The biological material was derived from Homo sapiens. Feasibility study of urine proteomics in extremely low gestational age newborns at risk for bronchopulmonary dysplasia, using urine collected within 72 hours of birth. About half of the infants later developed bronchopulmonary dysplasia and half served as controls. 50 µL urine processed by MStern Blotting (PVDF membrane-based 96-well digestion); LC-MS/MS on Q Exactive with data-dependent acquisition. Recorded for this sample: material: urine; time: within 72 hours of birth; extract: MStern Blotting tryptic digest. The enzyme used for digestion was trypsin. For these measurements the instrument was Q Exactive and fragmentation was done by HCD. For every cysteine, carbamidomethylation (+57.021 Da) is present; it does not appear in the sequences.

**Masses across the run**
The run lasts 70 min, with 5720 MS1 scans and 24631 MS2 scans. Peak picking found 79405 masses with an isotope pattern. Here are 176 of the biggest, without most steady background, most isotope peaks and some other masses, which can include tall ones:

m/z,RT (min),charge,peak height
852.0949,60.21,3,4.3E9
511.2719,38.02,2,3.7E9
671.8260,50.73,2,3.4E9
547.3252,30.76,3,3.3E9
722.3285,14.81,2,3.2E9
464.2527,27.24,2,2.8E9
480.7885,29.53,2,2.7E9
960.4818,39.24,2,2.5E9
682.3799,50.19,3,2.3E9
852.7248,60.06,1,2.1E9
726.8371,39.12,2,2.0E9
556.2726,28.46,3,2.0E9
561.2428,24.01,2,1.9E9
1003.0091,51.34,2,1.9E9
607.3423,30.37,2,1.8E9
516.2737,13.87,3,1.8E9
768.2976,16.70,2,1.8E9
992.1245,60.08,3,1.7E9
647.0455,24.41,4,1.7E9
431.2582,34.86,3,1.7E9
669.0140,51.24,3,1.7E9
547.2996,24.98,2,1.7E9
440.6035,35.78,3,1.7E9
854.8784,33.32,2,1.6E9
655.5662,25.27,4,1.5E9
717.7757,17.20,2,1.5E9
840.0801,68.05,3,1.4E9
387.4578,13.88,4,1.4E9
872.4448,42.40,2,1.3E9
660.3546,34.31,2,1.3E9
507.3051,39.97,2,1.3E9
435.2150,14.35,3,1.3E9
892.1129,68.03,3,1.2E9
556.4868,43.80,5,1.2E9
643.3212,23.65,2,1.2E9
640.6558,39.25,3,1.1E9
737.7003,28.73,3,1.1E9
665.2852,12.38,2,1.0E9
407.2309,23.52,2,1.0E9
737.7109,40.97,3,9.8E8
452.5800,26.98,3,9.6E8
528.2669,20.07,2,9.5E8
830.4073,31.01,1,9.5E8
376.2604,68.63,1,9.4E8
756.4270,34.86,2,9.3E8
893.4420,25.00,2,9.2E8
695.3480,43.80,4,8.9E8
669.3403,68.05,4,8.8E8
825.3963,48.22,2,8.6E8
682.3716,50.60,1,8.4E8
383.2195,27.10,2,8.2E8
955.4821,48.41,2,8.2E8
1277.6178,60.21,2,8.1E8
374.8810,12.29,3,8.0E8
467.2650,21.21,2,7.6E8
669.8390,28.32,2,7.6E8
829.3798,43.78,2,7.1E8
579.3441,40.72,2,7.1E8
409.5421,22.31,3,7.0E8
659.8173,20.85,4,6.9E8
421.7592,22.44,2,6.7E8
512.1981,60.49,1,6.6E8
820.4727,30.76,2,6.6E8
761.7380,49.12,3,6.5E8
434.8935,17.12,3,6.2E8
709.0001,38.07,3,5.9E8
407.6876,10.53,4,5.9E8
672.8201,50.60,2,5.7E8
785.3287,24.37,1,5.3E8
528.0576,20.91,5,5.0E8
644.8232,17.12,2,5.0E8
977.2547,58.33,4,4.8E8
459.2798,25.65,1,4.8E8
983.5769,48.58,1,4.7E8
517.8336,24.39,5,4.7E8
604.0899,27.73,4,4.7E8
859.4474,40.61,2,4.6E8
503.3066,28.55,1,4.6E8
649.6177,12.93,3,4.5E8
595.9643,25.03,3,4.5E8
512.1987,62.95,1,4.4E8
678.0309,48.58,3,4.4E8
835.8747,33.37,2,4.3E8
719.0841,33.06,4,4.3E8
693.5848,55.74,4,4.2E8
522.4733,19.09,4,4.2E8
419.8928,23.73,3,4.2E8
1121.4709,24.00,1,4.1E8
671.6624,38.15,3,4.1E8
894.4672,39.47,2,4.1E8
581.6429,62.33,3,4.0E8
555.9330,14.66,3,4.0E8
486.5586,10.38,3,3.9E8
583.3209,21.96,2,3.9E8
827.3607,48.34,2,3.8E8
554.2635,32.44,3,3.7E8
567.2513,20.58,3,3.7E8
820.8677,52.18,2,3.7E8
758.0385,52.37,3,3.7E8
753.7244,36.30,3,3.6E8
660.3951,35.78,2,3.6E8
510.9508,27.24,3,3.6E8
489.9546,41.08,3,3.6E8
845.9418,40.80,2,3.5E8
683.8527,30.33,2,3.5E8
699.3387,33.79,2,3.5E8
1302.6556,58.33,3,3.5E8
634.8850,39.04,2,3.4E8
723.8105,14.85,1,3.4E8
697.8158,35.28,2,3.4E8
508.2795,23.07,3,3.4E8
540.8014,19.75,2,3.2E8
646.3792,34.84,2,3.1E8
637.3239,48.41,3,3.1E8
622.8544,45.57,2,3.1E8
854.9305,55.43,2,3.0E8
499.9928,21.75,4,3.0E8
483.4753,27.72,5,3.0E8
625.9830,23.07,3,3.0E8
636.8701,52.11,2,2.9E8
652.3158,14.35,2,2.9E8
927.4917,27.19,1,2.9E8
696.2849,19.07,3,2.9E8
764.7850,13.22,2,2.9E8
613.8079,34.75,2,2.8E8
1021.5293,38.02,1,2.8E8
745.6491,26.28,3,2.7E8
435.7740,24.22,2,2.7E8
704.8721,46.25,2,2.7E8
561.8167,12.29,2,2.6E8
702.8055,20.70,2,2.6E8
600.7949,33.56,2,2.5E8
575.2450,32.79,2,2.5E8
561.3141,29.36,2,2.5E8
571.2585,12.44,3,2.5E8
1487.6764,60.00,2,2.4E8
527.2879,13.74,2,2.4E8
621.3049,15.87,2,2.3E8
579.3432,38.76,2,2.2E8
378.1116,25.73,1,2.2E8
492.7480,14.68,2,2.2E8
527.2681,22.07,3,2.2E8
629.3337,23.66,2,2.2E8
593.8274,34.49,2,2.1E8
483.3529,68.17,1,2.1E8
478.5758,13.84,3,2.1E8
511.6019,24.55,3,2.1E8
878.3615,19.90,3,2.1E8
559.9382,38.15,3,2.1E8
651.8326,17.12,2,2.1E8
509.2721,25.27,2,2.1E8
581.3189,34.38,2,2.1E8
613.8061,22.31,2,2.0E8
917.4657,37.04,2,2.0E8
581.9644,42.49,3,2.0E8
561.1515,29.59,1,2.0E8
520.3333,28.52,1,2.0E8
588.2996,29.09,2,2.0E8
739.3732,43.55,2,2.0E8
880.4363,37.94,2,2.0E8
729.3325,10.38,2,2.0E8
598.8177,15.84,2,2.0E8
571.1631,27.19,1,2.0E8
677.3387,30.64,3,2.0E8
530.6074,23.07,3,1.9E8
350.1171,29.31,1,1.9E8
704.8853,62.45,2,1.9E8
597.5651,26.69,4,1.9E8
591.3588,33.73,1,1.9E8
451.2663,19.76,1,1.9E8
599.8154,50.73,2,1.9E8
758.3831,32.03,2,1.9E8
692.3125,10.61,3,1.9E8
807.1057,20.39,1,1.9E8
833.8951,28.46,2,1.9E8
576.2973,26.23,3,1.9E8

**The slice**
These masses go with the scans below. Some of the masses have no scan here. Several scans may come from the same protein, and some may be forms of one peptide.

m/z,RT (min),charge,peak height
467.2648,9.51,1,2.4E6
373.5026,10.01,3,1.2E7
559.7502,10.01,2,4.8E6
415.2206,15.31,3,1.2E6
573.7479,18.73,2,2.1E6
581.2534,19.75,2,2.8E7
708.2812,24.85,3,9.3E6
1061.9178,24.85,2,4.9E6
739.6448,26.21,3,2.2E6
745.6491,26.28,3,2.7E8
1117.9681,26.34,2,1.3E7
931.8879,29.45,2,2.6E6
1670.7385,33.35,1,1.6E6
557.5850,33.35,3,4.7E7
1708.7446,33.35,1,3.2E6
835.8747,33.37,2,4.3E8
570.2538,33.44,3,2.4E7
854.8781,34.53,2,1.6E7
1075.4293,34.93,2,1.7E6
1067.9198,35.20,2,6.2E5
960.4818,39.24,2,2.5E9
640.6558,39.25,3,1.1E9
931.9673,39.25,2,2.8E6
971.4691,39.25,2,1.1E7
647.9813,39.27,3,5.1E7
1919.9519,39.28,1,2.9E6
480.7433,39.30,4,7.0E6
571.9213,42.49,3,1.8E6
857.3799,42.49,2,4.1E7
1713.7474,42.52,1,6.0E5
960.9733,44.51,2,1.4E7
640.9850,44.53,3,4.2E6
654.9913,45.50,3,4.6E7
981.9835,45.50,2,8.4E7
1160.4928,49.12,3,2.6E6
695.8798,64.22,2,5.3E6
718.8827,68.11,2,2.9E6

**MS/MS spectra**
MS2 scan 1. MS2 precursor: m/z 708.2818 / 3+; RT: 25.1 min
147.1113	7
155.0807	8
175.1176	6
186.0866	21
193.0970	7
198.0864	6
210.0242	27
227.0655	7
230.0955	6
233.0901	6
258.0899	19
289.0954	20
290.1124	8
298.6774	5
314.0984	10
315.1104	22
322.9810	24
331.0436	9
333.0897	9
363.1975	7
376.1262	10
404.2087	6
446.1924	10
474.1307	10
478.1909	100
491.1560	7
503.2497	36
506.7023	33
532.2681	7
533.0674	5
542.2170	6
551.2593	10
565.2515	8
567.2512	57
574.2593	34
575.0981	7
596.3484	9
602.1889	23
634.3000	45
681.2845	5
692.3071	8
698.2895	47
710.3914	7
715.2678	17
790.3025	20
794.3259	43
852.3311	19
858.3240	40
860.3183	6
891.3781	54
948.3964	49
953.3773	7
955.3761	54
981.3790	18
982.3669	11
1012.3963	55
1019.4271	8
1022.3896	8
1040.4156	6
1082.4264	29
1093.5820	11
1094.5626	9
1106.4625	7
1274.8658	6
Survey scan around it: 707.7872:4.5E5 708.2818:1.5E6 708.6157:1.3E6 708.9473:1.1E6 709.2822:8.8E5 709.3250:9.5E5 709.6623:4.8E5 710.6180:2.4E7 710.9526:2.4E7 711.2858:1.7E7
Peak assignments:
y1 +R	175.1176
y3 +TS	363.1975
y5 +GM[Oxidation]	567.2512
y6 +M	698.2895
y7 +C	858.3240
y8 +P	955.3761
y8²⁺	478.1909
y9 +G	1012.3963
y9²⁺	506.7023
y10²⁺ +A	542.2170
b7	790.3025
y6-CH4SO	634.3000
y7-CH4SO	794.3259
y8-CH4SO	891.3781
y8-CH4SO²⁺	446.1924
y9-CH4SO	948.3964
y11-CH4SO	1106.4625
b2-H2O	227.0655
b3-H2O	314.0984
b4-H2O	474.1307
b5-H2O	602.1889
b6-H2O	715.2678
b9-H2O	1022.3896
internal GP	155.0807
internal PC-CO	230.0955
internal PC	258.0899
internal CQ	289.0954
internal GPC	315.1104
internal SCQ	376.1262
internal DSCQ	491.1560
What it could be:
- EDSCQLGYSAGPCMGM[Oxidation]TSR [95%]
Source protein: Protein AMBP (AMBP, P02760)

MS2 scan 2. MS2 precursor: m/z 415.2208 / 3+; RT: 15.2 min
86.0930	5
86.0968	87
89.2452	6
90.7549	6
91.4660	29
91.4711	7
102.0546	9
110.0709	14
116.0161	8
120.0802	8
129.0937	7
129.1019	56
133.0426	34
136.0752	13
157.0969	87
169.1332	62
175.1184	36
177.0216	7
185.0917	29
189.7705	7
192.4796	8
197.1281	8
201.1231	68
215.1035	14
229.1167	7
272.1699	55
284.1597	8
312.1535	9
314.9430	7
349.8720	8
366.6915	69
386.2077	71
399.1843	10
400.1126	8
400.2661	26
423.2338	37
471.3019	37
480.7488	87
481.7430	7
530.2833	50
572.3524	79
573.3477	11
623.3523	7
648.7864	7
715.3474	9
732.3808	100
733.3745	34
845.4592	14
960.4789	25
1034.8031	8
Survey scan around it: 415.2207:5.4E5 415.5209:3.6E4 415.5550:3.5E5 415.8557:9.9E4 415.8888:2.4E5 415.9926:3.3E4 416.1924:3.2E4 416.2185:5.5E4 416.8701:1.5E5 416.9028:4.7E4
Peak assignments:
y1 +R	175.1184
y2 +P	272.1699
y3 +K	400.2661
y4 +A	471.3019
y5 +T	572.3524
y6 +C	732.3808
y6²⁺	366.6915
y7 +I	845.4592
y7²⁺	423.2338
y8 +D	960.4789
y8²⁺	480.7488
y9²⁺ +V	530.2833
y10³⁺ +P	386.2077
b2 +SP	185.0917
b3 +V	284.1597
b4 +D	399.1843
y6-NH3	715.3474
a2	157.0969
internal PV-CO	169.1332
internal PV	197.1281
internal DI-CO	201.1231
internal VD	215.1035
internal DI	229.1167
internal PVD	312.1535
immonium L/I	86.0968
immonium C(cam)	133.0426
What it could be:
- SPVDICTAKPR [99%]
Source protein: Antithrombin-III (SERPINC1, P01008)

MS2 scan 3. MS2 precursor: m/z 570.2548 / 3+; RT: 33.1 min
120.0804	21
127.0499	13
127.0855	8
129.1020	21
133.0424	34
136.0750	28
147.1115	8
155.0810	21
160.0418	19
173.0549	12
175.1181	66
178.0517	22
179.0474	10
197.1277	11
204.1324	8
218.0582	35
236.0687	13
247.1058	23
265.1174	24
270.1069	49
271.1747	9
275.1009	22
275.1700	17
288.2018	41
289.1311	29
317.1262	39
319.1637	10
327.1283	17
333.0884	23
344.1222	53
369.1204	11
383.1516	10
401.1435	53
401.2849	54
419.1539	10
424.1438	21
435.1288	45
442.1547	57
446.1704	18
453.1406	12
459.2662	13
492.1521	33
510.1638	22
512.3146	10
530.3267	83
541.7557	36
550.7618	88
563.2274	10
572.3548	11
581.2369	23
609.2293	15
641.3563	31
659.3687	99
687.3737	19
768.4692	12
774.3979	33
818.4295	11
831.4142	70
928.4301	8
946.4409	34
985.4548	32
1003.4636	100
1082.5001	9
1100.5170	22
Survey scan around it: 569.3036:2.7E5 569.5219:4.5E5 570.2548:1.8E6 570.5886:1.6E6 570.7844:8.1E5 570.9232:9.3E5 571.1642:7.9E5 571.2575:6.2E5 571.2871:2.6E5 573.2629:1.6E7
Peak assignments:
y1 +R	175.1181
y2 +L	288.2018
y3 +L	401.2849
y4 +E	530.3267
y5 +E	659.3687
y6 +D	774.3979
y7 +G	831.4142
y8 +D	946.4409
y9 +G	1003.4636
y10 +P	1100.5170
y10²⁺	550.7618
b3 +EYC	453.1406
b4 +G	510.1638
b5 +V	609.2293
y2-NH3	271.1747
y4-H2O	512.3146
y5-H2O	641.3563
y8-H2O	928.4301
y9-H2O	985.4548
y10-H2O	1082.5001
y10-H2O²⁺	541.7557
b2-H2O	275.1009
b3-H2O	435.1288
b4-H2O	492.1521
a2	265.1174
a5	581.2369
internal PG-CO	127.0855
internal PG	155.0810
internal GD	173.0549
internal VP	197.1277
internal CG	218.0582
internal PGD	270.1069
internal CGV	317.1262
internal PGDG	327.1283
internal PGDGD	442.1547
immonium C(cam)	133.0424
immonium Y	136.0750
What it could be:
- EYCGVPGDGDEELLR [99%]
Source protein: Protein AMBP (AMBP, P02760)

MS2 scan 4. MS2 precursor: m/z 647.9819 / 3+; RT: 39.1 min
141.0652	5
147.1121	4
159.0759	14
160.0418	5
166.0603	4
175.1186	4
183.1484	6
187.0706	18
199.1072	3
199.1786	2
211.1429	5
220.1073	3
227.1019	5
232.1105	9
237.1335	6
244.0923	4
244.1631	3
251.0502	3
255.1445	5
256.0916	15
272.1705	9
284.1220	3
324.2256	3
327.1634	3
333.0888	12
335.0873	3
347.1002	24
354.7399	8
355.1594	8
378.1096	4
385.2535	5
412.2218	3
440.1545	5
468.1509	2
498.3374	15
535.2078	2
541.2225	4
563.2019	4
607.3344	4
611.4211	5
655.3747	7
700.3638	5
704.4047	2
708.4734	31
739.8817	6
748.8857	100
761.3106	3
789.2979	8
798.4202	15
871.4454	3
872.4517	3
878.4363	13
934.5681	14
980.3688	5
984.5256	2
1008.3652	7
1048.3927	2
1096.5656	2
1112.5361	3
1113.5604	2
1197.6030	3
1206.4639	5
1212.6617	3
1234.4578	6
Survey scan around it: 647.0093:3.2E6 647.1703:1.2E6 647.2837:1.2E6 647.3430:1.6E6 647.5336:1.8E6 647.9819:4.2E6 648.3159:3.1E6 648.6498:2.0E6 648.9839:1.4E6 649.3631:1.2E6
Peak assignments:
y1 +R	175.1186
y2 +P	272.1705
y3 +I	385.2535
y4 +L	498.3374
y5 +I	611.4211
y6 +P	708.4734
y6²⁺	354.7399
y8 +PE	934.5681
y10²⁺ +QE[Cation:Na]	607.3344
y12²⁺ +GE	700.3638
y13²⁺ +P	748.8857
y14²⁺ +V	798.4202
y15²⁺ +C	878.4363
b2 +GE	187.0706
b3 +C	347.1002
b9	1008.3652
b11 +PE	1234.4578
y2-NH3	255.1445
y13-H2O²⁺	739.8817
a2	159.0759
a9	980.3688
a11	1206.4639
internal PI-CO	183.1484
internal PE-CO	199.1072
internal PI	211.1429
internal PE	227.1019
internal PGE	284.1220
internal PIL	324.2256
internal PGEQE[Cation:Na]	563.2019
What it could be:
- GECVPGEQEPEPILIPR + a sodium ion in place of a proton (+21.982 Da) (site open) [90%]
Source protein: Protein AMBP (AMBP, P02760)

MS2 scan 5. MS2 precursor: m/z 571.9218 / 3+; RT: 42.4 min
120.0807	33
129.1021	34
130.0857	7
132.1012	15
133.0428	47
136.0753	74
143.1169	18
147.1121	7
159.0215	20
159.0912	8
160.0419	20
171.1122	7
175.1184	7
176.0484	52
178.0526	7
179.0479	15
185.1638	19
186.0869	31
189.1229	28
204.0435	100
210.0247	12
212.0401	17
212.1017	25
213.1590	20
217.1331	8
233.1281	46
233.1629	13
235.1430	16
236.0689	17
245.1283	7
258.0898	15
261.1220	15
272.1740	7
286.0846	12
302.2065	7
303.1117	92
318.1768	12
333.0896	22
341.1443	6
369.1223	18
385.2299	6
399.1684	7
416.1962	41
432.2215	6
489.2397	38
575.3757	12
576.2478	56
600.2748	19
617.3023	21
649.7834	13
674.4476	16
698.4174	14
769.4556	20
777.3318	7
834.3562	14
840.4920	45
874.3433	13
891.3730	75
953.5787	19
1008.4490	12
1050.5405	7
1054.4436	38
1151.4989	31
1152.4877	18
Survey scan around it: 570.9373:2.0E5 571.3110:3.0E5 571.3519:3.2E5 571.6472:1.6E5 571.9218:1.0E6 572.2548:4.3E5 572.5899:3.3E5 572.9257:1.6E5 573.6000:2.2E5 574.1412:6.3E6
Peak assignments:
y1 +K	147.1121
y3 +GN	318.1768
y4 +N	432.2215
y5 +G	489.2397
y5²⁺	245.1283
y6 +Q	617.3023
y7 +C	777.3318
y8 +G	834.3562
y9 +G	891.3730
y10 +Y	1054.4436
y11 +P	1151.4989
y11²⁺	576.2478
y12²⁺ +F	649.7834
b1 +[Carbamyl]-C	204.0435
b2 +V	303.1117
b3 +L	416.1962
y1-H2O	129.1021
y1-NH3	130.0857
y6-NH3	600.2748
y9-NH3	874.3433
a1	176.0484
internal VL-CO	185.1638
internal QG	186.0869
internal VL	213.1590
internal PY-CO	233.1281
internal PY	261.1220
immonium F	120.0807
immonium C(cam)	133.0428
immonium Y	136.0753
What it could be:
- [Carbamyl]-CVLFPYGGCQGNGNK [90%]
Source protein: Protein AMBP (AMBP, P02760)

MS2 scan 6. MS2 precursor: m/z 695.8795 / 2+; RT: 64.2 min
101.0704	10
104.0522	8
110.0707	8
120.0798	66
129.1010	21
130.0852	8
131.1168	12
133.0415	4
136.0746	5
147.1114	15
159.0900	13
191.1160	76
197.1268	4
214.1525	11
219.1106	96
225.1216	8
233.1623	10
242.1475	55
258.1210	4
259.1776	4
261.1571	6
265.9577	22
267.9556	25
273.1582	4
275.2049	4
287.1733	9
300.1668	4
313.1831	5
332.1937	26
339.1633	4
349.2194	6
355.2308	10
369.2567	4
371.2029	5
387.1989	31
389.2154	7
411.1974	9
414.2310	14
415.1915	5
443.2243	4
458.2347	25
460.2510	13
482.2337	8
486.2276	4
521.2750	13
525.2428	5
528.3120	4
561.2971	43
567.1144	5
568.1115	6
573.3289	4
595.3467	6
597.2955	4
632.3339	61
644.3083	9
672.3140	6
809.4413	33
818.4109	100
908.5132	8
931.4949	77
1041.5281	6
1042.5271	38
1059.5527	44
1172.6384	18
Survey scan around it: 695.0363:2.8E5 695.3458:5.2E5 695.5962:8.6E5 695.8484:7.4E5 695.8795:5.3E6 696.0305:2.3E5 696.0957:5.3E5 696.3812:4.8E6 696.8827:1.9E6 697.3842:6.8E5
Peak assignments:
y1 +K	147.1114
y4 +D[Dehydrated]AV	414.2310
y5 +F	561.2971
y6 +A	632.3339
y7 +W	818.4109
y8 +L	931.4949
y9 +Q	1059.5527
y10 +I	1172.6384
b2 +AF	219.1106
b3 +I	332.1937
b4 +Q	460.2510
b5 +L	573.3289
y1-H2O	129.1010
y1-NH3	130.0852
y9-NH3	1042.5271
y9-H2O²⁺	521.2750
b4-NH3	443.2243
a2	191.1160
internal IQ-CO	214.1525
internal FI-CO	233.1623
internal IQ	242.1475
internal WA	258.1210
internal FI	261.1571
internal LW	300.1668
internal IQL	355.2308
internal LWA	371.2029
internal FIQ	389.2154
internal FD[Dehydrated]AV	415.1915
immonium Q	101.0704
immonium F	120.0798
immonium W	159.0900
What it could be:
- AFIQLWAFD[Dehydrated]AVK [85%]
- other [15%]
Source protein: Protein AMBP (AMBP, P02760)

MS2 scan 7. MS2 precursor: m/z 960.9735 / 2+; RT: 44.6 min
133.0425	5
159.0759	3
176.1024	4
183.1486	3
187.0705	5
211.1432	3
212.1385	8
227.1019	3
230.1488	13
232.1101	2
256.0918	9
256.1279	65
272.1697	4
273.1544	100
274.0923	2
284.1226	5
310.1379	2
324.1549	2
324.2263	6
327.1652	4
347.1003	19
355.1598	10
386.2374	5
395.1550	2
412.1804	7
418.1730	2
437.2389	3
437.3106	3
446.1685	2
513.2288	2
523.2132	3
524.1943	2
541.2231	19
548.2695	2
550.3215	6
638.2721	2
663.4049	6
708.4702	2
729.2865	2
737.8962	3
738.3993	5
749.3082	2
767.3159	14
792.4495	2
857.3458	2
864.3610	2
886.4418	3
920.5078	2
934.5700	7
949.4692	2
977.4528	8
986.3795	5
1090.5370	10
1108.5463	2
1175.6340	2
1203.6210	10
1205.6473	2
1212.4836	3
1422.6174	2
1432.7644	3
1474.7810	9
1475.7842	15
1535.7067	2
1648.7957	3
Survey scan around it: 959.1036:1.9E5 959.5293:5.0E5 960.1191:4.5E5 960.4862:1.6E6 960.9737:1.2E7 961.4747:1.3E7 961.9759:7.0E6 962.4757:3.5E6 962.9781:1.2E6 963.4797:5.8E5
Relative to scan 4, this peptide measures about 20.99 Da lighter. The peaks in common include scan 4's b2 and b3. Shifted by that mass, divided by the ion's charge: that scan's y13²⁺ to 738.3993.
Peak assignments:
y1 +R[Deamidated]	176.1024
y2 +P	273.1544
y3 +I	386.2374
y13	1475.7842
y13²⁺	738.3993
b2 +GE	187.0705
b3 +C	347.1003
b4 +V	446.1685
b7 +PGE	729.2865
b8 +Q	857.3458
b9 +E	986.3795
b11 +PE	1212.4836
b13 +PI	1422.6174
b14 +L	1535.7067
b15 +I	1648.7957
y2-NH3	256.1279
y10-NH3	1175.6340
a2	159.0759
a4	418.1730
internal PI-CO	183.1486
internal PI	211.1432
internal EP	227.1019
internal PGE	284.1226
internal PEP	324.1549
internal PIL	324.2263
internal QEP	355.1598
internal PGEQ	412.1804
internal PEPI	437.2389
internal PILI	437.3106
internal PGEQE	541.2231
internal PEPIL	550.3215
internal PGEQEP	638.2721
internal PEPILI	663.4049
immonium C(cam)	133.0425
What it could be:
- GECVPGEQEPEPILIPR[Deamidated] [90%]
Source protein: Protein AMBP (AMBP, P02760)

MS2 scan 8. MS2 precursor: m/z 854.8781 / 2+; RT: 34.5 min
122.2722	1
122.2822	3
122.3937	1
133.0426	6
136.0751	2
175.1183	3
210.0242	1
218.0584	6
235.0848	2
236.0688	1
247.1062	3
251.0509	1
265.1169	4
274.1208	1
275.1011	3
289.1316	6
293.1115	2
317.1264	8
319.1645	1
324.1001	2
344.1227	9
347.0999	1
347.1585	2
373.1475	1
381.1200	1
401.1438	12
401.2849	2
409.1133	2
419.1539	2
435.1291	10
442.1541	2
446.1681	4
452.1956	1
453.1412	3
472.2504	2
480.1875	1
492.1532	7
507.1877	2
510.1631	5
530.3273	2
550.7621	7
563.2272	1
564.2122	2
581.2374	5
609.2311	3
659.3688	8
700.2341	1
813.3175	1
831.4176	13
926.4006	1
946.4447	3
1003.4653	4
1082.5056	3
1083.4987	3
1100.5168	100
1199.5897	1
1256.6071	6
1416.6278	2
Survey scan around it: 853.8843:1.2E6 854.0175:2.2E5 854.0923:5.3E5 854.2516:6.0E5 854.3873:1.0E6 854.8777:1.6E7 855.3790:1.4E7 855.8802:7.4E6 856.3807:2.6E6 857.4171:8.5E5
Same neutral mass as scan 3, at another charge. Shared peaks include that scan's y3, y4, y5, y7, y8, y9, y10 and y10²⁺.
Peak assignments:
y1 +R	175.1183
y3 +LL	401.2849
y4 +E	530.3273
y5 +E	659.3688
y7 +GD	831.4176
y8 +D	946.4447
y9 +G	1003.4653
y10 +P	1100.5168
y10²⁺	550.7621
y11 +V	1199.5897
y12 +G	1256.6071
y13 +C	1416.6278
b2 +EY	293.1115
b3 +C	453.1412
b4 +G	510.1631
b5 +V	609.2311
y10-H2O	1082.5056
y10-NH3	1083.4987
b2-H2O	275.1011
b3-H2O	435.1291
b4-H2O	492.1532
a2	265.1169
a5	581.2374
internal CG	218.0584
internal CGV	317.1264
internal YC	324.1001
internal YCG	381.1200
internal PGDGD	442.1541
internal YCGV	480.1875
immonium C(cam)	133.0426
immonium Y	136.0751
What it could be:
- EYCGVPGDGDEELLR [99%]
Source protein: Protein AMBP (AMBP, P02760)

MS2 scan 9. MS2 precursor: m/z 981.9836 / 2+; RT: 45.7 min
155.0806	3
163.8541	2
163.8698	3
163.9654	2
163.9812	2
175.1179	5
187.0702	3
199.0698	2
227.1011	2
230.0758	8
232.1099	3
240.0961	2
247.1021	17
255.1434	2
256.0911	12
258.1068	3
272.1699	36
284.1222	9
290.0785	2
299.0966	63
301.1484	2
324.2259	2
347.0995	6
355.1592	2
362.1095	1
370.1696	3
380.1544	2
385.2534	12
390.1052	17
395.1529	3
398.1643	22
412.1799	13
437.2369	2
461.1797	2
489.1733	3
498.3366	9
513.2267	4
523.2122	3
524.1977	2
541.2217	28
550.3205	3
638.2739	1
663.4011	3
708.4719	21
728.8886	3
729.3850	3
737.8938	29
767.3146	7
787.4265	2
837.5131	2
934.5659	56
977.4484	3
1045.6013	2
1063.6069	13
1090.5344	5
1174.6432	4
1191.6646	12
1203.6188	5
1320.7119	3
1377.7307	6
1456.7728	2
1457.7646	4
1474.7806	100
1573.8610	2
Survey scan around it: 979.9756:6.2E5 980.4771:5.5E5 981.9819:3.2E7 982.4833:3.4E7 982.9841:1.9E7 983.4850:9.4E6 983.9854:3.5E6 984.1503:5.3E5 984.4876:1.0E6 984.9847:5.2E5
Against scan 4, this peptide measures about 21.03 Da heavier. Shared peaks include scan 4's y1, y2, y3, y4, y6 and y8.
Peak assignments:
y1 +R	175.1179
y2 +P	272.1699
y3 +I	385.2534
y4 +L	498.3366
y6 +PI	708.4719
y7 +E	837.5131
y8 +P	934.5659
y9 +E	1063.6069
y10 +Q	1191.6646
y11 +E	1320.7119
y12 +G	1377.7307
y13 +P	1474.7806
y13²⁺	737.8938
y14 +V	1573.8610
y14²⁺	787.4265
b2 +[Carbamyl]-GE	230.0758
b3 +C	390.1052
b4 +V	489.1733
y2-NH3	255.1434
y9-H2O	1045.6013
y10-NH3	1174.6432
y13-H2O	1456.7728
y13-NH3	1457.7646
y13-H2O²⁺	728.8886
y13-NH3²⁺	729.3850
a3	362.1095
a4	461.1797
internal PG	155.0806
internal GE	187.0702
internal EP	227.1011
internal EQ-H2O	240.0961
internal EQ	258.1068
internal PGE	284.1222
internal EC	290.0785
internal PIL	324.2259
internal QEP	355.1592
internal PGEQ	412.1799
internal PEPI	437.2369
internal PGEQE	541.2217
internal PEPIL	550.3205
internal PGEQEP	638.2739
internal PEPILI	663.4011
What it could be:
- [Carbamyl]-GECVPGEQEPEPILIPR [85%]
- other [15%]
Source protein: Protein AMBP (AMBP, P02760)

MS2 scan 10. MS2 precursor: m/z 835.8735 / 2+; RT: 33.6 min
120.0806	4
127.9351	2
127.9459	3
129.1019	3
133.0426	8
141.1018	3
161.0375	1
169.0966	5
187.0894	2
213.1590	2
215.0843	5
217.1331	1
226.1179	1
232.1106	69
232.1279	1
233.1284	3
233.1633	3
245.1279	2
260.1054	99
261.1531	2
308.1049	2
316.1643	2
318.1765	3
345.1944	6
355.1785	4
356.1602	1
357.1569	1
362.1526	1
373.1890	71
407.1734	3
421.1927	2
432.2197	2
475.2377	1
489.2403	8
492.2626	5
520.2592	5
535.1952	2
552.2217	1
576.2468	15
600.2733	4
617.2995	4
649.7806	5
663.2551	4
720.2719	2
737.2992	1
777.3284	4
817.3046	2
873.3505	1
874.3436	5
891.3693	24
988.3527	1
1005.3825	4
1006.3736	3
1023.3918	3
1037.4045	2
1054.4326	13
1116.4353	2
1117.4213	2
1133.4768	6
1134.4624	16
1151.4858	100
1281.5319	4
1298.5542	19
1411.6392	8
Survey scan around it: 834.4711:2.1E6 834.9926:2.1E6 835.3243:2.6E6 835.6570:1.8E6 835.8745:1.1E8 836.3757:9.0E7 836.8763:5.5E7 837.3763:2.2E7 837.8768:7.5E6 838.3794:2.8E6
Relative to scan 5, the neutral mass is about 43.01 Da lighter. The peaks in common include that scan's y3, y4, y5, y7, y9, y11, y11²⁺ and y12²⁺. Moved by the same mass: scan 5's b2 to 260.1054, b3 to 373.1890.
Peak assignments:
y2 +NK	261.1531
y3 +G	318.1765
y4 +N	432.2197
y5 +G	489.2403
y7 +CQ	777.3284
y9 +GG	891.3693
y11 +PY	1151.4858
y11²⁺	576.2468
y12 +F	1298.5542
y12²⁺	649.7806
y13 +L	1411.6392
b2 +CV	260.1054
b3 +L	373.1890
b4 +F	520.2592
y1-H2O	129.1019
y6-NH3	600.2733
y9-NH3	874.3436
y10-NH3	1037.4045
y11-NH3	1134.4624
y12-NH3	1281.5319
b3-H2O	355.1785
a1	133.0426
a2	232.1106
a3	345.1944
a4	492.2626
internal VL	213.1590
internal FP-CO	217.1331
internal FP	245.1279
internal PYGGC	535.1952
internal PYGGCQ	663.2551
immonium F	120.0806
What it could be:
- CVLFPYGGCQGNGNK [99%]
Source protein: Protein AMBP (AMBP, P02760)

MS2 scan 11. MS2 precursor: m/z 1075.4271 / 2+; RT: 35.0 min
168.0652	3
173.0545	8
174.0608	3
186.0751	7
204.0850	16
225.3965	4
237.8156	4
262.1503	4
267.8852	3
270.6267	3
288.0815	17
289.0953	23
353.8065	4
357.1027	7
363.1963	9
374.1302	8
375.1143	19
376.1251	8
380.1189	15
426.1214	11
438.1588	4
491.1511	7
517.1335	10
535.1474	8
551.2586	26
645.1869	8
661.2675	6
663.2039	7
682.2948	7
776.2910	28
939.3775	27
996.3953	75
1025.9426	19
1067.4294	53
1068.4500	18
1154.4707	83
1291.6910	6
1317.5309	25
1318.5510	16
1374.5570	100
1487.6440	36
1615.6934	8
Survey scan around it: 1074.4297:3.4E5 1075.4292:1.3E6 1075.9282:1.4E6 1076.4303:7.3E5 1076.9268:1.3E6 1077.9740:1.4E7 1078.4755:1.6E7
Peak assignments:
y2 +SR	262.1503
y3 +T	363.1963
y5 +GM	551.2586
y6 +M	682.2948
y8 +PC	939.3775
y9 +G	996.3953
y10 +A	1067.4294
y11 +S	1154.4707
y12 +Y	1317.5309
y13 +G	1374.5570
y14 +L	1487.6440
y15 +Q	1615.6934
b1 +[Carbamyl]-E	173.0545
b2 +D	288.0815
b3 +S	375.1143
b4 +C	535.1474
b5 +Q	663.2039
b6 +L	776.2910
b3-H2O	357.1027
b4-H2O	517.1335
b5-H2O	645.1869
internal CQ	289.0953
internal SCQ	376.1251
internal DSCQ	491.1511
What it could be:
- [Carbamyl]-EDSCQLGYSAGPCMGMTSR [90%]
Source protein: Protein AMBP (AMBP, P02760)

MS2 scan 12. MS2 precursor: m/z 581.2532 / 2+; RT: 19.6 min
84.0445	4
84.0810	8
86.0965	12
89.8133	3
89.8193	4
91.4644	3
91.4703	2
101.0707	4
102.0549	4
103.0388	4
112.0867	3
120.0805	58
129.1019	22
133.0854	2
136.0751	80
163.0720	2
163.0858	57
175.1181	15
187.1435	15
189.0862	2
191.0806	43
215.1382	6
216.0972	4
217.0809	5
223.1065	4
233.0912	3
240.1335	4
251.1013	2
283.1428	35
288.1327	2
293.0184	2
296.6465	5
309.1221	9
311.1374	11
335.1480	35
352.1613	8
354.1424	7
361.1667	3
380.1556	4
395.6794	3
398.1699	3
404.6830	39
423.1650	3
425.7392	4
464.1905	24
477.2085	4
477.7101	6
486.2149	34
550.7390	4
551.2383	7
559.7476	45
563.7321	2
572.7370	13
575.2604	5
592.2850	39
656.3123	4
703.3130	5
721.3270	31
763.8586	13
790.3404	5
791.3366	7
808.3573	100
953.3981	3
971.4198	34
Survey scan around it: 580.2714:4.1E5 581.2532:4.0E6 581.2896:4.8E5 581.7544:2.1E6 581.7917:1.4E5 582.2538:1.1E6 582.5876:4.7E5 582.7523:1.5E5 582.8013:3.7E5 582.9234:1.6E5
Peak assignments:
y1 +R	175.1181
y2 +C	335.1480
y3 +E	464.1905
y4 +K	592.2850
y4²⁺	296.6465
y5 +E	721.3270
y5²⁺	361.1667
y6 +S	808.3573
y6²⁺	404.6830
y7 +Y	971.4198
y7²⁺	486.2149
b1 +[Carbamyl]-F	191.0806
b2 +Y	354.1424
y4-NH3	575.2604
y4-NH3²⁺	288.1327
y5-H2O	703.3130
y5-H2O²⁺	352.1613
y6-H2O	790.3404
y6-NH3	791.3366
y6-H2O²⁺	395.6794
y7-H2O²⁺	477.2085
b3-H2O	423.1650
a1	163.0858
precursor-NH3²⁺	572.7370
internal SE-CO	189.0862
internal SE	217.0809
internal YS-CO	223.1065
internal YS-H2O	233.0912
internal YS	251.1013
immonium E-H2O	84.0445
immonium K-NH3	84.0810
immonium E	102.0549
immonium R-NH3	112.0867
immonium F	120.0805
immonium Y	136.0751
What it could be:
- [Carbamyl]-FYSEKECR [90%]
Source protein: Protein AMBP (AMBP, P02760)

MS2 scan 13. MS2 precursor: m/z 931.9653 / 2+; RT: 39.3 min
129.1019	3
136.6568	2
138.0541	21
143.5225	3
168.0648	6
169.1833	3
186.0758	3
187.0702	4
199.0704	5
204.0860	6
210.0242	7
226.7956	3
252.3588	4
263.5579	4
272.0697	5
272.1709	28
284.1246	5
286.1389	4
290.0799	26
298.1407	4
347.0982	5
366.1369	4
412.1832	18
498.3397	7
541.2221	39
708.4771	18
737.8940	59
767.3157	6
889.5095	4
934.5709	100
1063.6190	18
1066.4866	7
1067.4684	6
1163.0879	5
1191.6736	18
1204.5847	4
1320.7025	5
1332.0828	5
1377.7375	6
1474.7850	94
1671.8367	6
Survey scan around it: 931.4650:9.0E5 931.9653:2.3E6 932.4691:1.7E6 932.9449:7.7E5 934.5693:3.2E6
Against scan 4, the neutral mass is about 79.01 Da lighter. The peaks in common include scan 4's y2, y4, y6 and y8.
Peak assignments:
y2 +PR	272.1709
y4 +LI	498.3397
y6 +PI	708.4771
y8 +PE	934.5709
y9 +E	1063.6190
y10 +Q	1191.6736
y11 +E	1320.7025
y12 +G	1377.7375
y13 +P	1474.7850
y13²⁺	737.8940
b2 +EC	290.0799
b2-H2O	272.0697
internal GE	187.0702
internal PGE	284.1246
internal PGEQ	412.1832
internal PGEQE	541.2221
What it could be:
- ECVPGEQEPEPILIPR [99%]
Source protein: Protein AMBP (AMBP, P02760)

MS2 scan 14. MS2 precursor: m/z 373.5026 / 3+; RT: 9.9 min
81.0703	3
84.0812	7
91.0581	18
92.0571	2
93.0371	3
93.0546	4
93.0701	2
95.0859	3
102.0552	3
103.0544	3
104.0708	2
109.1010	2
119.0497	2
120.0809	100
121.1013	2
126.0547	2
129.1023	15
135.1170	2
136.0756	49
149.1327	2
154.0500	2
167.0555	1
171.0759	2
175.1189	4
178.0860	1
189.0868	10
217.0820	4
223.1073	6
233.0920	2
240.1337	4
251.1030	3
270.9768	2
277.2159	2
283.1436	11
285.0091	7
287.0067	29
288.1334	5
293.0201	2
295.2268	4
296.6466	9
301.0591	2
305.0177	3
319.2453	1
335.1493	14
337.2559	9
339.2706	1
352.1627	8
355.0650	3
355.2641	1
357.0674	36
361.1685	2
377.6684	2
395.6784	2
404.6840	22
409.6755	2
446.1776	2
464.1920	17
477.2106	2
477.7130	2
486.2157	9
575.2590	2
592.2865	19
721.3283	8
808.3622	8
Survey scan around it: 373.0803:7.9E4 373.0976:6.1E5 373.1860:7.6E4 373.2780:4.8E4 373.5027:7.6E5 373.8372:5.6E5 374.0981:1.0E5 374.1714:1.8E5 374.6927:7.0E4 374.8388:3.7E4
Against scan 12, this peptide measures about 43.01 Da lighter. Recurring here: that scan's y3, y4, y4²⁺, y5, y5²⁺, y6, y6²⁺ and y7²⁺.
Peak assignments:
y1 +R	175.1189
y2 +C	335.1493
y3 +E	464.1920
y4 +K	592.2865
y4²⁺	296.6466
y5 +E	721.3283
y5²⁺	361.1685
y6 +S	808.3622
y6²⁺	404.6840
y7²⁺ +Y	486.2157
y3-H2O	446.1776
y4-NH3	575.2590
y4-NH3²⁺	288.1334
y5-H2O²⁺	352.1627
y6-H2O²⁺	395.6784
y7-H2O²⁺	477.2106
a2	283.1436
internal SE-CO	189.0868
internal SE	217.0820
internal YS-CO	223.1073
internal YS-H2O	233.0920
internal YS	251.1030
immonium K-NH3	84.0812
immonium E	102.0552
immonium F	120.0809
immonium Y	136.0756
y7-H2O²⁺ 13C	477.7130
What it could be:
- FYSEKECR [99%]
Source protein: Protein AMBP (AMBP, P02760)

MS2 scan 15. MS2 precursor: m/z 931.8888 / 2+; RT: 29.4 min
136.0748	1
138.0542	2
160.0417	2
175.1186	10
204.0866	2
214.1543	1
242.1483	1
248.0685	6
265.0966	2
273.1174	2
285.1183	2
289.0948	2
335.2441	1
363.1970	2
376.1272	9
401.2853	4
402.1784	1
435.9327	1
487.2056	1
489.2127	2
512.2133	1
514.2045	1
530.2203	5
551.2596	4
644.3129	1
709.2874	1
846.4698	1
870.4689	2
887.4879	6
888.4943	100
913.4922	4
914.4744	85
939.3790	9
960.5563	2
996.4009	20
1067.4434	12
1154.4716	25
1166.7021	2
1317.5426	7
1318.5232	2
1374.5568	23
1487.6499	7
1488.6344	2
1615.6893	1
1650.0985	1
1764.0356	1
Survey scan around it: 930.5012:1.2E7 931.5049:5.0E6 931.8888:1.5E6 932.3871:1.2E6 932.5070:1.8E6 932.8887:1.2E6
Compared with scan 11, this peptide measures about 287.08 Da lighter. Shared peaks include that scan's y8, y9, y10, y11, y12, y13, y14 and y15. Moved by the same mass: scan 11's b4 to 248.0685 (b2 here), b5 to 376.1272 (b3 here), b6 to 489.2127 (b4 here).
Peak assignments:
y1 +R	175.1186
y3 +TS	363.1970
y5 +GM	551.2596
y8 +PCM	939.3790
y9 +G	996.4009
y10 +A	1067.4434
y11 +S	1154.4716
y12 +Y	1317.5426
y13 +G	1374.5568
y14 +L	1487.6499
y15 +Q	1615.6893
b2 +SC	248.0685
b3 +Q	376.1272
b4 +L	489.2127
b6 +GY	709.2874
internal CQL	402.1784
immonium Y	136.0748
What it could be:
- SCQLGYSAGPCMGMTSR [99%]
Source protein: Protein AMBP (AMBP, P02760)

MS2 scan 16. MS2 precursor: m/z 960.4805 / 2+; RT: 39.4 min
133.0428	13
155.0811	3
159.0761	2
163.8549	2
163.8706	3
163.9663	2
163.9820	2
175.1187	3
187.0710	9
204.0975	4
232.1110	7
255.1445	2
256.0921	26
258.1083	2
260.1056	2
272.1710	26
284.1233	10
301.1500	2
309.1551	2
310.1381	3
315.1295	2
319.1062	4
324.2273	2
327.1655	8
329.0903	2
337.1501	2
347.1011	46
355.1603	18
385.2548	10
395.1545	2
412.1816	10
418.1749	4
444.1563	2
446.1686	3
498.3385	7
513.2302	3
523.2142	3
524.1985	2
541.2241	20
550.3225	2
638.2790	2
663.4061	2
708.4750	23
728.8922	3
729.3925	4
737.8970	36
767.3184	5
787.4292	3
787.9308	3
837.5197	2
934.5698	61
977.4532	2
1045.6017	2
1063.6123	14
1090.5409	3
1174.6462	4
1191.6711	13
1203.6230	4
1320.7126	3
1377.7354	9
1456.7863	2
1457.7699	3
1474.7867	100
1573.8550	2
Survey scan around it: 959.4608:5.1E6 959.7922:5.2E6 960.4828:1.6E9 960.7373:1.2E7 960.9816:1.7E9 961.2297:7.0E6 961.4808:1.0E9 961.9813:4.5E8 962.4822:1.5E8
Relative to scan 7, this peptide measures about 0.99 Da lighter. Shared peaks include scan 7's b2, b3 and b4. Shifted by that mass, divided by the ion's charge: scan 7's y1 to 175.1187, y2 to 272.1710, y3 to 385.2548, y13 to 1474.7867, y13²⁺ to 737.8970.
Peak assignments:
y1 +R	175.1187
y2 +P	272.1710
y3 +I	385.2548
y4 +L	498.3385
y6 +PI	708.4750
y7 +E	837.5197
y8 +P	934.5698
y9 +E	1063.6123
y10 +Q	1191.6711
y11 +E	1320.7126
y12 +G	1377.7354
y13 +P	1474.7867
y13²⁺	737.8970
y14 +V	1573.8550
y14²⁺	787.4292
b2 +GE	187.0710
b3 +C	347.1011
b4 +V	446.1686
y2-NH3	255.1445
y9-H2O	1045.6017
y10-NH3	1174.6462
y13-H2O	1456.7863
y13-NH3	1457.7699
y13-H2O²⁺	728.8922
b3-H2O	329.0903
a2	159.0761
a3	319.1062
a4	418.1749
internal PG	155.0811
internal CV-CO	232.1110
internal EQ	258.1083
internal CV	260.1056
internal PGE	284.1233
internal GEQ	315.1295
internal PIL	324.2273
internal QEP-H2O	337.1501
internal QEP	355.1603
internal PGEQ	412.1816
internal PGEQE	541.2241
internal PEPIL	550.3225
internal PGEQEP	638.2790
internal PEPILI	663.4061
immonium C(cam)	133.0428
y13-H2O²⁺ 13C	729.3925
y14²⁺ 13C	787.9308
What it could be:
- GECVPGEQEPEPILIPR [99%]
Source protein: Protein AMBP (AMBP, P02760)

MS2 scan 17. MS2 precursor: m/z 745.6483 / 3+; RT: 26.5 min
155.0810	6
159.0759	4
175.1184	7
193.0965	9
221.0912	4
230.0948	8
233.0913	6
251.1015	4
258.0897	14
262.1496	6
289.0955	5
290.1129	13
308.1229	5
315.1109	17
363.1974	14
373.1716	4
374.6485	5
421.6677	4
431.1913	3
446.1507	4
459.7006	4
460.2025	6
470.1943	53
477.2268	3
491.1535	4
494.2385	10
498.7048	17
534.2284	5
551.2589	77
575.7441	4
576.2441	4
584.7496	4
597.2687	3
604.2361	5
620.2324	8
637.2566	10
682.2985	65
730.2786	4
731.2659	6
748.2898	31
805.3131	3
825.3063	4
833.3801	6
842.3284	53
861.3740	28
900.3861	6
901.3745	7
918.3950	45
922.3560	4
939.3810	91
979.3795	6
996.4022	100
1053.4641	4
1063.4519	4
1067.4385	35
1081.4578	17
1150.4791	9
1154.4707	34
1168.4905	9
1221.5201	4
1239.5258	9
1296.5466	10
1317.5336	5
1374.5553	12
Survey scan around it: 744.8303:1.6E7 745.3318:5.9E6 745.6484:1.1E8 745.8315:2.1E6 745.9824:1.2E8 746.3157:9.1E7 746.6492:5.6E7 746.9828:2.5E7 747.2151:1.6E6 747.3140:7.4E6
Against scan 15, this peptide measures about 372.16 Da heavier. Recurring here: that scan's y3, y5, y8, y9, y10, y11, y12 and y13. Moved by the same mass: that scan's b2 to 620.2324 (b5 here), b3 to 748.2898 (b6 here), b4 to 861.3740 (b7 here), b6 to 1081.4578 (b9 here).
Peak assignments:
y1 +R	175.1184
y2 +S	262.1496
y3 +T	363.1974
y4 +M	494.2385
y5 +G	551.2589
y6 +M	682.2985
y7 +C	842.3284
y7²⁺	421.6677
y8 +P	939.3810
y8²⁺	470.1943
y9 +G	996.4022
y9²⁺	498.7048
y10 +A	1067.4385
y10²⁺	534.2284
y11 +S	1154.4707
y12 +Y	1317.5336
y13 +G	1374.5553
b3 +KED	373.1716
b4 +S	460.2025
b5 +C	620.2324
b6 +Q	748.2898
b6²⁺	374.6485
b7 +L	861.3740
b7²⁺	431.1913
b8 +G	918.3950
b8²⁺	459.7006
b9 +Y	1081.4578
b10 +S	1168.4905
b10²⁺	584.7496
b11 +A	1239.5258
b12 +G	1296.5466
y7-NH3	825.3063
y8-NH3	922.3560
y9-NH3	979.3795
b6-H2O	730.2786
b6-NH3	731.2659
b8-H2O	900.3861
b8-NH3	901.3745
b9-H2O	1063.4519
b10-H2O	1150.4791
b10-H2O²⁺	575.7441
b11-H2O	1221.5201
a7	833.3801
a9	1053.4641
internal GP	155.0810
internal SA	159.0759
internal GY-CO	193.0965
internal GY	221.0912
internal PC-CO	230.0948
internal YS-H2O	233.0913
internal YS	251.1015
internal PC	258.0897
internal CQ	289.0955
internal GYS-H2O	290.1129
internal GYS	308.1229
internal GPC	315.1109
internal GPCM	446.1507
internal DSCQ	491.1535
b10-H2O²⁺ 13C	576.2441
What it could be:
- KEDSCQLGYSAGPCMGMTSR [99%]
Source protein: Protein AMBP (AMBP, P02760)

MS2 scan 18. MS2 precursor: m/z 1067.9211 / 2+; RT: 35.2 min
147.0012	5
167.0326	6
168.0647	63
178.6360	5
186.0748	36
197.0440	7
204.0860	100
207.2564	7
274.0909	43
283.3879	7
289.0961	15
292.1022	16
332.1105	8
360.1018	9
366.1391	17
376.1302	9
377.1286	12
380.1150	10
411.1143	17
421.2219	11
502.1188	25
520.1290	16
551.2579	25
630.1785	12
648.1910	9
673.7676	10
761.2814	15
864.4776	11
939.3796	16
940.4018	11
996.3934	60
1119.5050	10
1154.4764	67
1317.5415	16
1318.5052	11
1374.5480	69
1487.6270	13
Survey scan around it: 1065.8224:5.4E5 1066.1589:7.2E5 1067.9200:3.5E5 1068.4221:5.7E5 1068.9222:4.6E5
Relative to scan 11, the neutral mass is about 15.01 Da lighter. Shared peaks include scan 11's y5, y8, y9, y11, y12, y13 and y14. Shifted by that mass: that scan's b3 to 360.1018, b4 to 520.1290, b5 to 648.1910, b6 to 761.2814.
Peak assignments:
y5	551.2579
y8 +PCM	939.3796
y9 +G	996.3934
y11 +SA	1154.4764
y12 +Y	1317.5415
y13 +G	1374.5480
y14 +L	1487.6270
b3 +[Formyl]-EDS	360.1018
b4 +C	520.1290
b5 +Q	648.1910
b6 +L	761.2814
b4-H2O	502.1188
b5-H2O	630.1785
a3	332.1105
internal CQ	289.0961
What it could be:
- [Formyl]-EDSCQLGYSAGPCMGMTSR [70%]
- EDS[Formyl]CQLGYSAGPCMGMTSR [15%]
- other [15%]
Too few site-determining ions to place the modification firmly.
Source protein: Protein AMBP (AMBP, P02760)

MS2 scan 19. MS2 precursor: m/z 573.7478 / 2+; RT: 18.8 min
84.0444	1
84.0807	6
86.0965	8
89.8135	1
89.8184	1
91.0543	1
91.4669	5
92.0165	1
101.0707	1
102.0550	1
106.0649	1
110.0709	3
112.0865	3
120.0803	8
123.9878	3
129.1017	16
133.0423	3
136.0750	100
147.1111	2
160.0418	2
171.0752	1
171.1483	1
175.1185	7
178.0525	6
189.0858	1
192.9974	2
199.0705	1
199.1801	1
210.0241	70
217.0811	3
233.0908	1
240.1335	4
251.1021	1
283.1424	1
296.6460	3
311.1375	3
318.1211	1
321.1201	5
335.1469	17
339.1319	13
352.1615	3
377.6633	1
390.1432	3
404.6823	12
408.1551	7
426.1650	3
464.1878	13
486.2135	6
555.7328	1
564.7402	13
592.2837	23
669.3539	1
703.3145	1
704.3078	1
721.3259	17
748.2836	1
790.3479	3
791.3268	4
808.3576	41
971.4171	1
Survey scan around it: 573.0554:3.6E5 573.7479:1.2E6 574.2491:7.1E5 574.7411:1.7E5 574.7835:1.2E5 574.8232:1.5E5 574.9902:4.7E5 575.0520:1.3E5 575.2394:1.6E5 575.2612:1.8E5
Relative to scan 14, the neutral mass is about 28.00 Da heavier. The peaks in common include that scan's y2, y3, y4, y4²⁺, y5, y6, y6²⁺ and y7²⁺.
Peak assignments:
y1 +R	175.1185
y2 +C	335.1469
y3 +E	464.1878
y4 +K	592.2837
y4²⁺	296.6460
y5 +E	721.3259
y6 +S	808.3576
y6²⁺	404.6823
y7 +Y	971.4171
y7²⁺	486.2135
b2 +[Formyl]-FY	339.1319
b3 +S	426.1650
y2-NH3	318.1211
y5-H2O	703.3145
y5-H2O²⁺	352.1615
y6-H2O	790.3479
y6-NH3	791.3268
b2-H2O	321.1201
b3-H2O	408.1551
a2	311.1375
precursor-H2O²⁺	564.7402
internal SE-CO	189.0858
internal SE-H2O	199.0705
internal SE	217.0811
internal YS-H2O	233.0908
internal YS	251.1021
immonium E-H2O	84.0444
immonium K-NH3	84.0807
immonium E	102.0550
immonium R-NH3	112.0865
immonium F	120.0803
immonium C(cam)	133.0423
immonium Y	136.0750
What it could be:
- [Formyl]-FYSEKECR [85%]
- other [15%]
Source protein: Protein AMBP (AMBP, P02760)

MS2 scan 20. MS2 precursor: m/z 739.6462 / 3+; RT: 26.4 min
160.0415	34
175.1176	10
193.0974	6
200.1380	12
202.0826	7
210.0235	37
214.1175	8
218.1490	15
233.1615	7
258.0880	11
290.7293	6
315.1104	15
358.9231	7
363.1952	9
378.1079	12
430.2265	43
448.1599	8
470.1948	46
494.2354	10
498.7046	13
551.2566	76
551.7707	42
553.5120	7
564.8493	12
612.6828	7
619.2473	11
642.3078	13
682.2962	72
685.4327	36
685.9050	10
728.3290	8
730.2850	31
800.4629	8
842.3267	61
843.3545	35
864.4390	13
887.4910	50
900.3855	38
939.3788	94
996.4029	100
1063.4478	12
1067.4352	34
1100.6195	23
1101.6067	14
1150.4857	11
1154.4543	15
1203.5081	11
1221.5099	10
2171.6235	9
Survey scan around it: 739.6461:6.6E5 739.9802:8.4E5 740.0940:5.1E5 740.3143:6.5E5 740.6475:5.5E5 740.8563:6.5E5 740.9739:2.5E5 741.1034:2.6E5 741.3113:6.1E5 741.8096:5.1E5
Against scan 17, this peptide measures about 18.01 Da lighter. Shared peaks include scan 17's y6, y7, y8, y8²⁺, y9, y9²⁺, y10 and y11. Shifted by that mass: that scan's b6 to 730.2850, b7 to 843.3545, b8 to 900.3855, b9 to 1063.4478, b10 to 1150.4857.
Peak assignments:
y1 +R	175.1176
y3 +TS	363.1952
y4 +M	494.2354
y5 +G	551.2566
y6 +M	682.2962
y7 +C	842.3267
y8 +P	939.3788
y8²⁺	470.1948
y9 +G	996.4029
y9²⁺	498.7046
y10 +A	1067.4352
y11 +S	1154.4543
b6	730.2850
b7 +L	843.3545
b8 +G	900.3855
b9 +Y	1063.4478
b10 +S	1150.4857
b11 +A	1221.5099
b11-H2O	1203.5081
internal PC	258.0880
internal GPC	315.1104
What it could be:
- KED[Dehydrated]SCQLGYSAGPCMGMTSR [70%]
- KE[Dehydrated]DSCQLGYSAGPCMGMTSR [15%]
- KEDS[Dehydrated]CQLGYSAGPCMGMTSR [5%]
Too few site-determining ions to place the modification firmly.
Source protein: Protein AMBP (AMBP, P02760)

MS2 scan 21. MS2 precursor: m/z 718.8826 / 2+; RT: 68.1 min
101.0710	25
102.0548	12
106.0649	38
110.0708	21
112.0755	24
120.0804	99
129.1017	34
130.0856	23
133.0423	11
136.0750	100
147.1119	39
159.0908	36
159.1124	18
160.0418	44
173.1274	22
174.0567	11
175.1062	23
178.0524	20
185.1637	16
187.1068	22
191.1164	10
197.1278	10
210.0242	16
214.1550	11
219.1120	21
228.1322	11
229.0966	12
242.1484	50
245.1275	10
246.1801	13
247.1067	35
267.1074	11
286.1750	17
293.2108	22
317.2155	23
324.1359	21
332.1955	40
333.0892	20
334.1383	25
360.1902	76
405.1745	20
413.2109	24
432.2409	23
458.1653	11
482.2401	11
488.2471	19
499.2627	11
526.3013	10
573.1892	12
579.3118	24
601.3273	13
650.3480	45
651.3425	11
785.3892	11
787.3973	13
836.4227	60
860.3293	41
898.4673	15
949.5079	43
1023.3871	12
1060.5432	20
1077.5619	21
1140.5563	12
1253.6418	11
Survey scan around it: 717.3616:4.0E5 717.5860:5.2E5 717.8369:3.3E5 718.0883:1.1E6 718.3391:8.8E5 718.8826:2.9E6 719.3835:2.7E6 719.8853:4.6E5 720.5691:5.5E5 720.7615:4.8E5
Peak assignments:
y1 +K	147.1119
y2 +V	246.1801
y3 +A	317.2155
y4 +D	432.2409
y5 +F	579.3118
y6 +A	650.3480
y7 +W	836.4227
y8 +L	949.5079
y9 +Q	1077.5619
b2 +[Formyl]-AF	247.1067
b3 +I	360.1902
b4 +Q	488.2471
b5 +L	601.3273
b6 +W	787.3973
y1-H2O	129.1017
y1-NH3	130.0856
y9-NH3	1060.5432
b2-H2O	229.0966
a2	219.1120
a3	332.1955
internal IQ-CO	214.1550
internal IQ	242.1484
internal AFD	334.1383
internal AFDA	405.1745
internal QLWA	499.2627
immonium Q	101.0710
immonium F	120.0804
immonium W	159.0908
What it could be:
- [Formyl]-AFIQLWAFDAVK [85%]
- other [15%]
Source protein: Protein AMBP (AMBP, P02760)

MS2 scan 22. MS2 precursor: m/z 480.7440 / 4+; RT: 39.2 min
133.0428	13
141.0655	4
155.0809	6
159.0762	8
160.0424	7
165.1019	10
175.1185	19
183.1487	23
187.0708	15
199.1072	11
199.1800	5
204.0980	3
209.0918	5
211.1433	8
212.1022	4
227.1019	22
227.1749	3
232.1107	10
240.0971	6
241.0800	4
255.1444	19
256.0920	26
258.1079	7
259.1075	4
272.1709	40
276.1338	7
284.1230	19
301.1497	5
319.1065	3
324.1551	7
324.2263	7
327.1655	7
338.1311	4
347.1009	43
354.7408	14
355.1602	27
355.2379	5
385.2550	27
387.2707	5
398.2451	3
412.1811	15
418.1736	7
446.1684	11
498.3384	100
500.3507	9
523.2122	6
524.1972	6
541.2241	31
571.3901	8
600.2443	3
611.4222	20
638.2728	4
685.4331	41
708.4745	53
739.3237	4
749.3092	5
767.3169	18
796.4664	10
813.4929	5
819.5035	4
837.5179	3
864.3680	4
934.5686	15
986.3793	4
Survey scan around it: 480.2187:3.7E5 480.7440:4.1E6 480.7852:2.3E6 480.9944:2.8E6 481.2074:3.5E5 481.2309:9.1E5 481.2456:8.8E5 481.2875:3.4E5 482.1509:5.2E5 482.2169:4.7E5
The same neutral mass as scan 16, in a different charge state and at about the same time. Shared peaks include that scan's b4, y1, y2, y3, y4, y6, y7 and y8.
Peak assignments:
y1 +R	175.1185
y2 +P	272.1709
y3 +I	385.2550
y4 +L	498.3384
y5 +I	611.4222
y6 +P	708.4745
y6²⁺	354.7408
y7 +E	837.5179
y8 +P	934.5686
b2 +GE	187.0708
b3 +C	347.1009
b4 +V	446.1684
b6 +PG	600.2443
b9 +EQE	986.3793
y2-NH3	255.1444
y7-H2O	819.5035
a2	159.0762
a3	319.1065
a4	418.1736
internal PG	155.0809
internal PI-CO	183.1487
internal EP-CO	199.1072
internal IL-CO	199.1800
internal EP-H2O	209.0918
internal PI	211.1433
internal EP	227.1019
internal IL	227.1749
internal EQ-H2O	240.0971
internal EQ	258.1079
internal PGE	284.1230
internal PEP	324.1551
internal PIL	324.2263
internal QEP	355.1602
internal PGEQ	412.1811
internal PGEQE	541.2241
internal PGEQEP	638.2728
immonium C(cam)	133.0428
What it could be:
- GECVPGEQEPEPILIPR [99%]
Source protein: Protein AMBP (AMBP, P02760)
Probable co-eluting peptide: FQNALLVR, 2+, precursor 480.78. Ions: b2 276.1338, y3 387.2707, y4 500.3507, y5 571.3901, y6 685.4331, y7 813.4929

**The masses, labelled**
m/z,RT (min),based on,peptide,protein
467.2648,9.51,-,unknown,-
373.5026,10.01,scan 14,FYSEKECR,AMBP
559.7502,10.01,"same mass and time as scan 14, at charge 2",FYSEKECR,AMBP
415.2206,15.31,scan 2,SPVDICTAKPR,SERPINC1
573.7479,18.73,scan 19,[Formyl]-FYSEKECR,AMBP
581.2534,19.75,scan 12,[Carbamyl]-FYSEKECR,AMBP
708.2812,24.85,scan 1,EDSCQLGYSAGPCMGM[Oxidation]TSR,AMBP
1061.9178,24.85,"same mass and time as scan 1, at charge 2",EDSCQLGYSAGPCMGM[Oxidation]TSR,AMBP
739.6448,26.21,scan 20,KED[Dehydrated]SCQLGYSAGPCMGMTSR (site uncertain),AMBP
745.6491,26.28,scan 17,KEDSCQLGYSAGPCMGMTSR,AMBP
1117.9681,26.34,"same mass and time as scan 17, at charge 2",KEDSCQLGYSAGPCMGMTSR,AMBP
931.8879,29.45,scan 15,SCQLGYSAGPCMGMTSR,AMBP
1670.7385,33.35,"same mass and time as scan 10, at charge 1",CVLFPYGGCQGNGNK,AMBP
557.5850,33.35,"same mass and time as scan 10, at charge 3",CVLFPYGGCQGNGNK,AMBP
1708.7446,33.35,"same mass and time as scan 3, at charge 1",EYCGVPGDGDEELLR,AMBP
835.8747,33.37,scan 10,CVLFPYGGCQGNGNK,AMBP
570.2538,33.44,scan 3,EYCGVPGDGDEELLR,AMBP
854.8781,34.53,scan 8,EYCGVPGDGDEELLR,AMBP
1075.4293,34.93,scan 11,[Carbamyl]-EDSCQLGYSAGPCMGMTSR,AMBP
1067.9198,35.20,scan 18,[Formyl]-EDSCQLGYSAGPCMGMTSR (site uncertain),AMBP
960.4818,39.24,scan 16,GECVPGEQEPEPILIPR,AMBP
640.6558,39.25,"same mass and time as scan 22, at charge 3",GECVPGEQEPEPILIPR,AMBP
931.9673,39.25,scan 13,ECVPGEQEPEPILIPR,AMBP
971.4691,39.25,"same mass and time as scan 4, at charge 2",GECVPGEQEPEPILIPR + a sodium ion in place of a proton (+21.982 Da) (site open),AMBP
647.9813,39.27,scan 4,GECVPGEQEPEPILIPR + a sodium ion in place of a proton (+21.982 Da) (site open),AMBP
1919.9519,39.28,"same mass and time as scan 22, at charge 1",GECVPGEQEPEPILIPR,AMBP
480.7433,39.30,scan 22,GECVPGEQEPEPILIPR,AMBP
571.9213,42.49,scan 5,[Carbamyl]-CVLFPYGGCQGNGNK,AMBP
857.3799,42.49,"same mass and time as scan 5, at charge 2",[Carbamyl]-CVLFPYGGCQGNGNK,AMBP
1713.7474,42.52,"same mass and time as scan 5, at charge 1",[Carbamyl]-CVLFPYGGCQGNGNK,AMBP
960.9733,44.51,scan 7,GECVPGEQEPEPILIPR[Deamidated],AMBP
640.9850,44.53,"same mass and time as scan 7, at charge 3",GECVPGEQEPEPILIPR[Deamidated],AMBP
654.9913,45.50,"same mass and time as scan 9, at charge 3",[Carbamyl]-GECVPGEQEPEPILIPR,AMBP
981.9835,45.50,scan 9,[Carbamyl]-GECVPGEQEPEPILIPR,AMBP
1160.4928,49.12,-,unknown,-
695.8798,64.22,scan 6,AFIQLWAFD[Dehydrated]AVK,AMBP
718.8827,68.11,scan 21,[Formyl]-AFIQLWAFDAVK,AMBP

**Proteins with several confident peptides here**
- Scans 1, 3, 4, 5, 6, 7, 8, 9, 10, 11, 12, 13, 14, 15, 16, 17, 18, 19, 20, 21 and 22: 9 peptides of Protein AMBP (AMBP, P02760). These scans cover residues 186-202, 227-246, 298-309 and 312-349 of its 352 residues.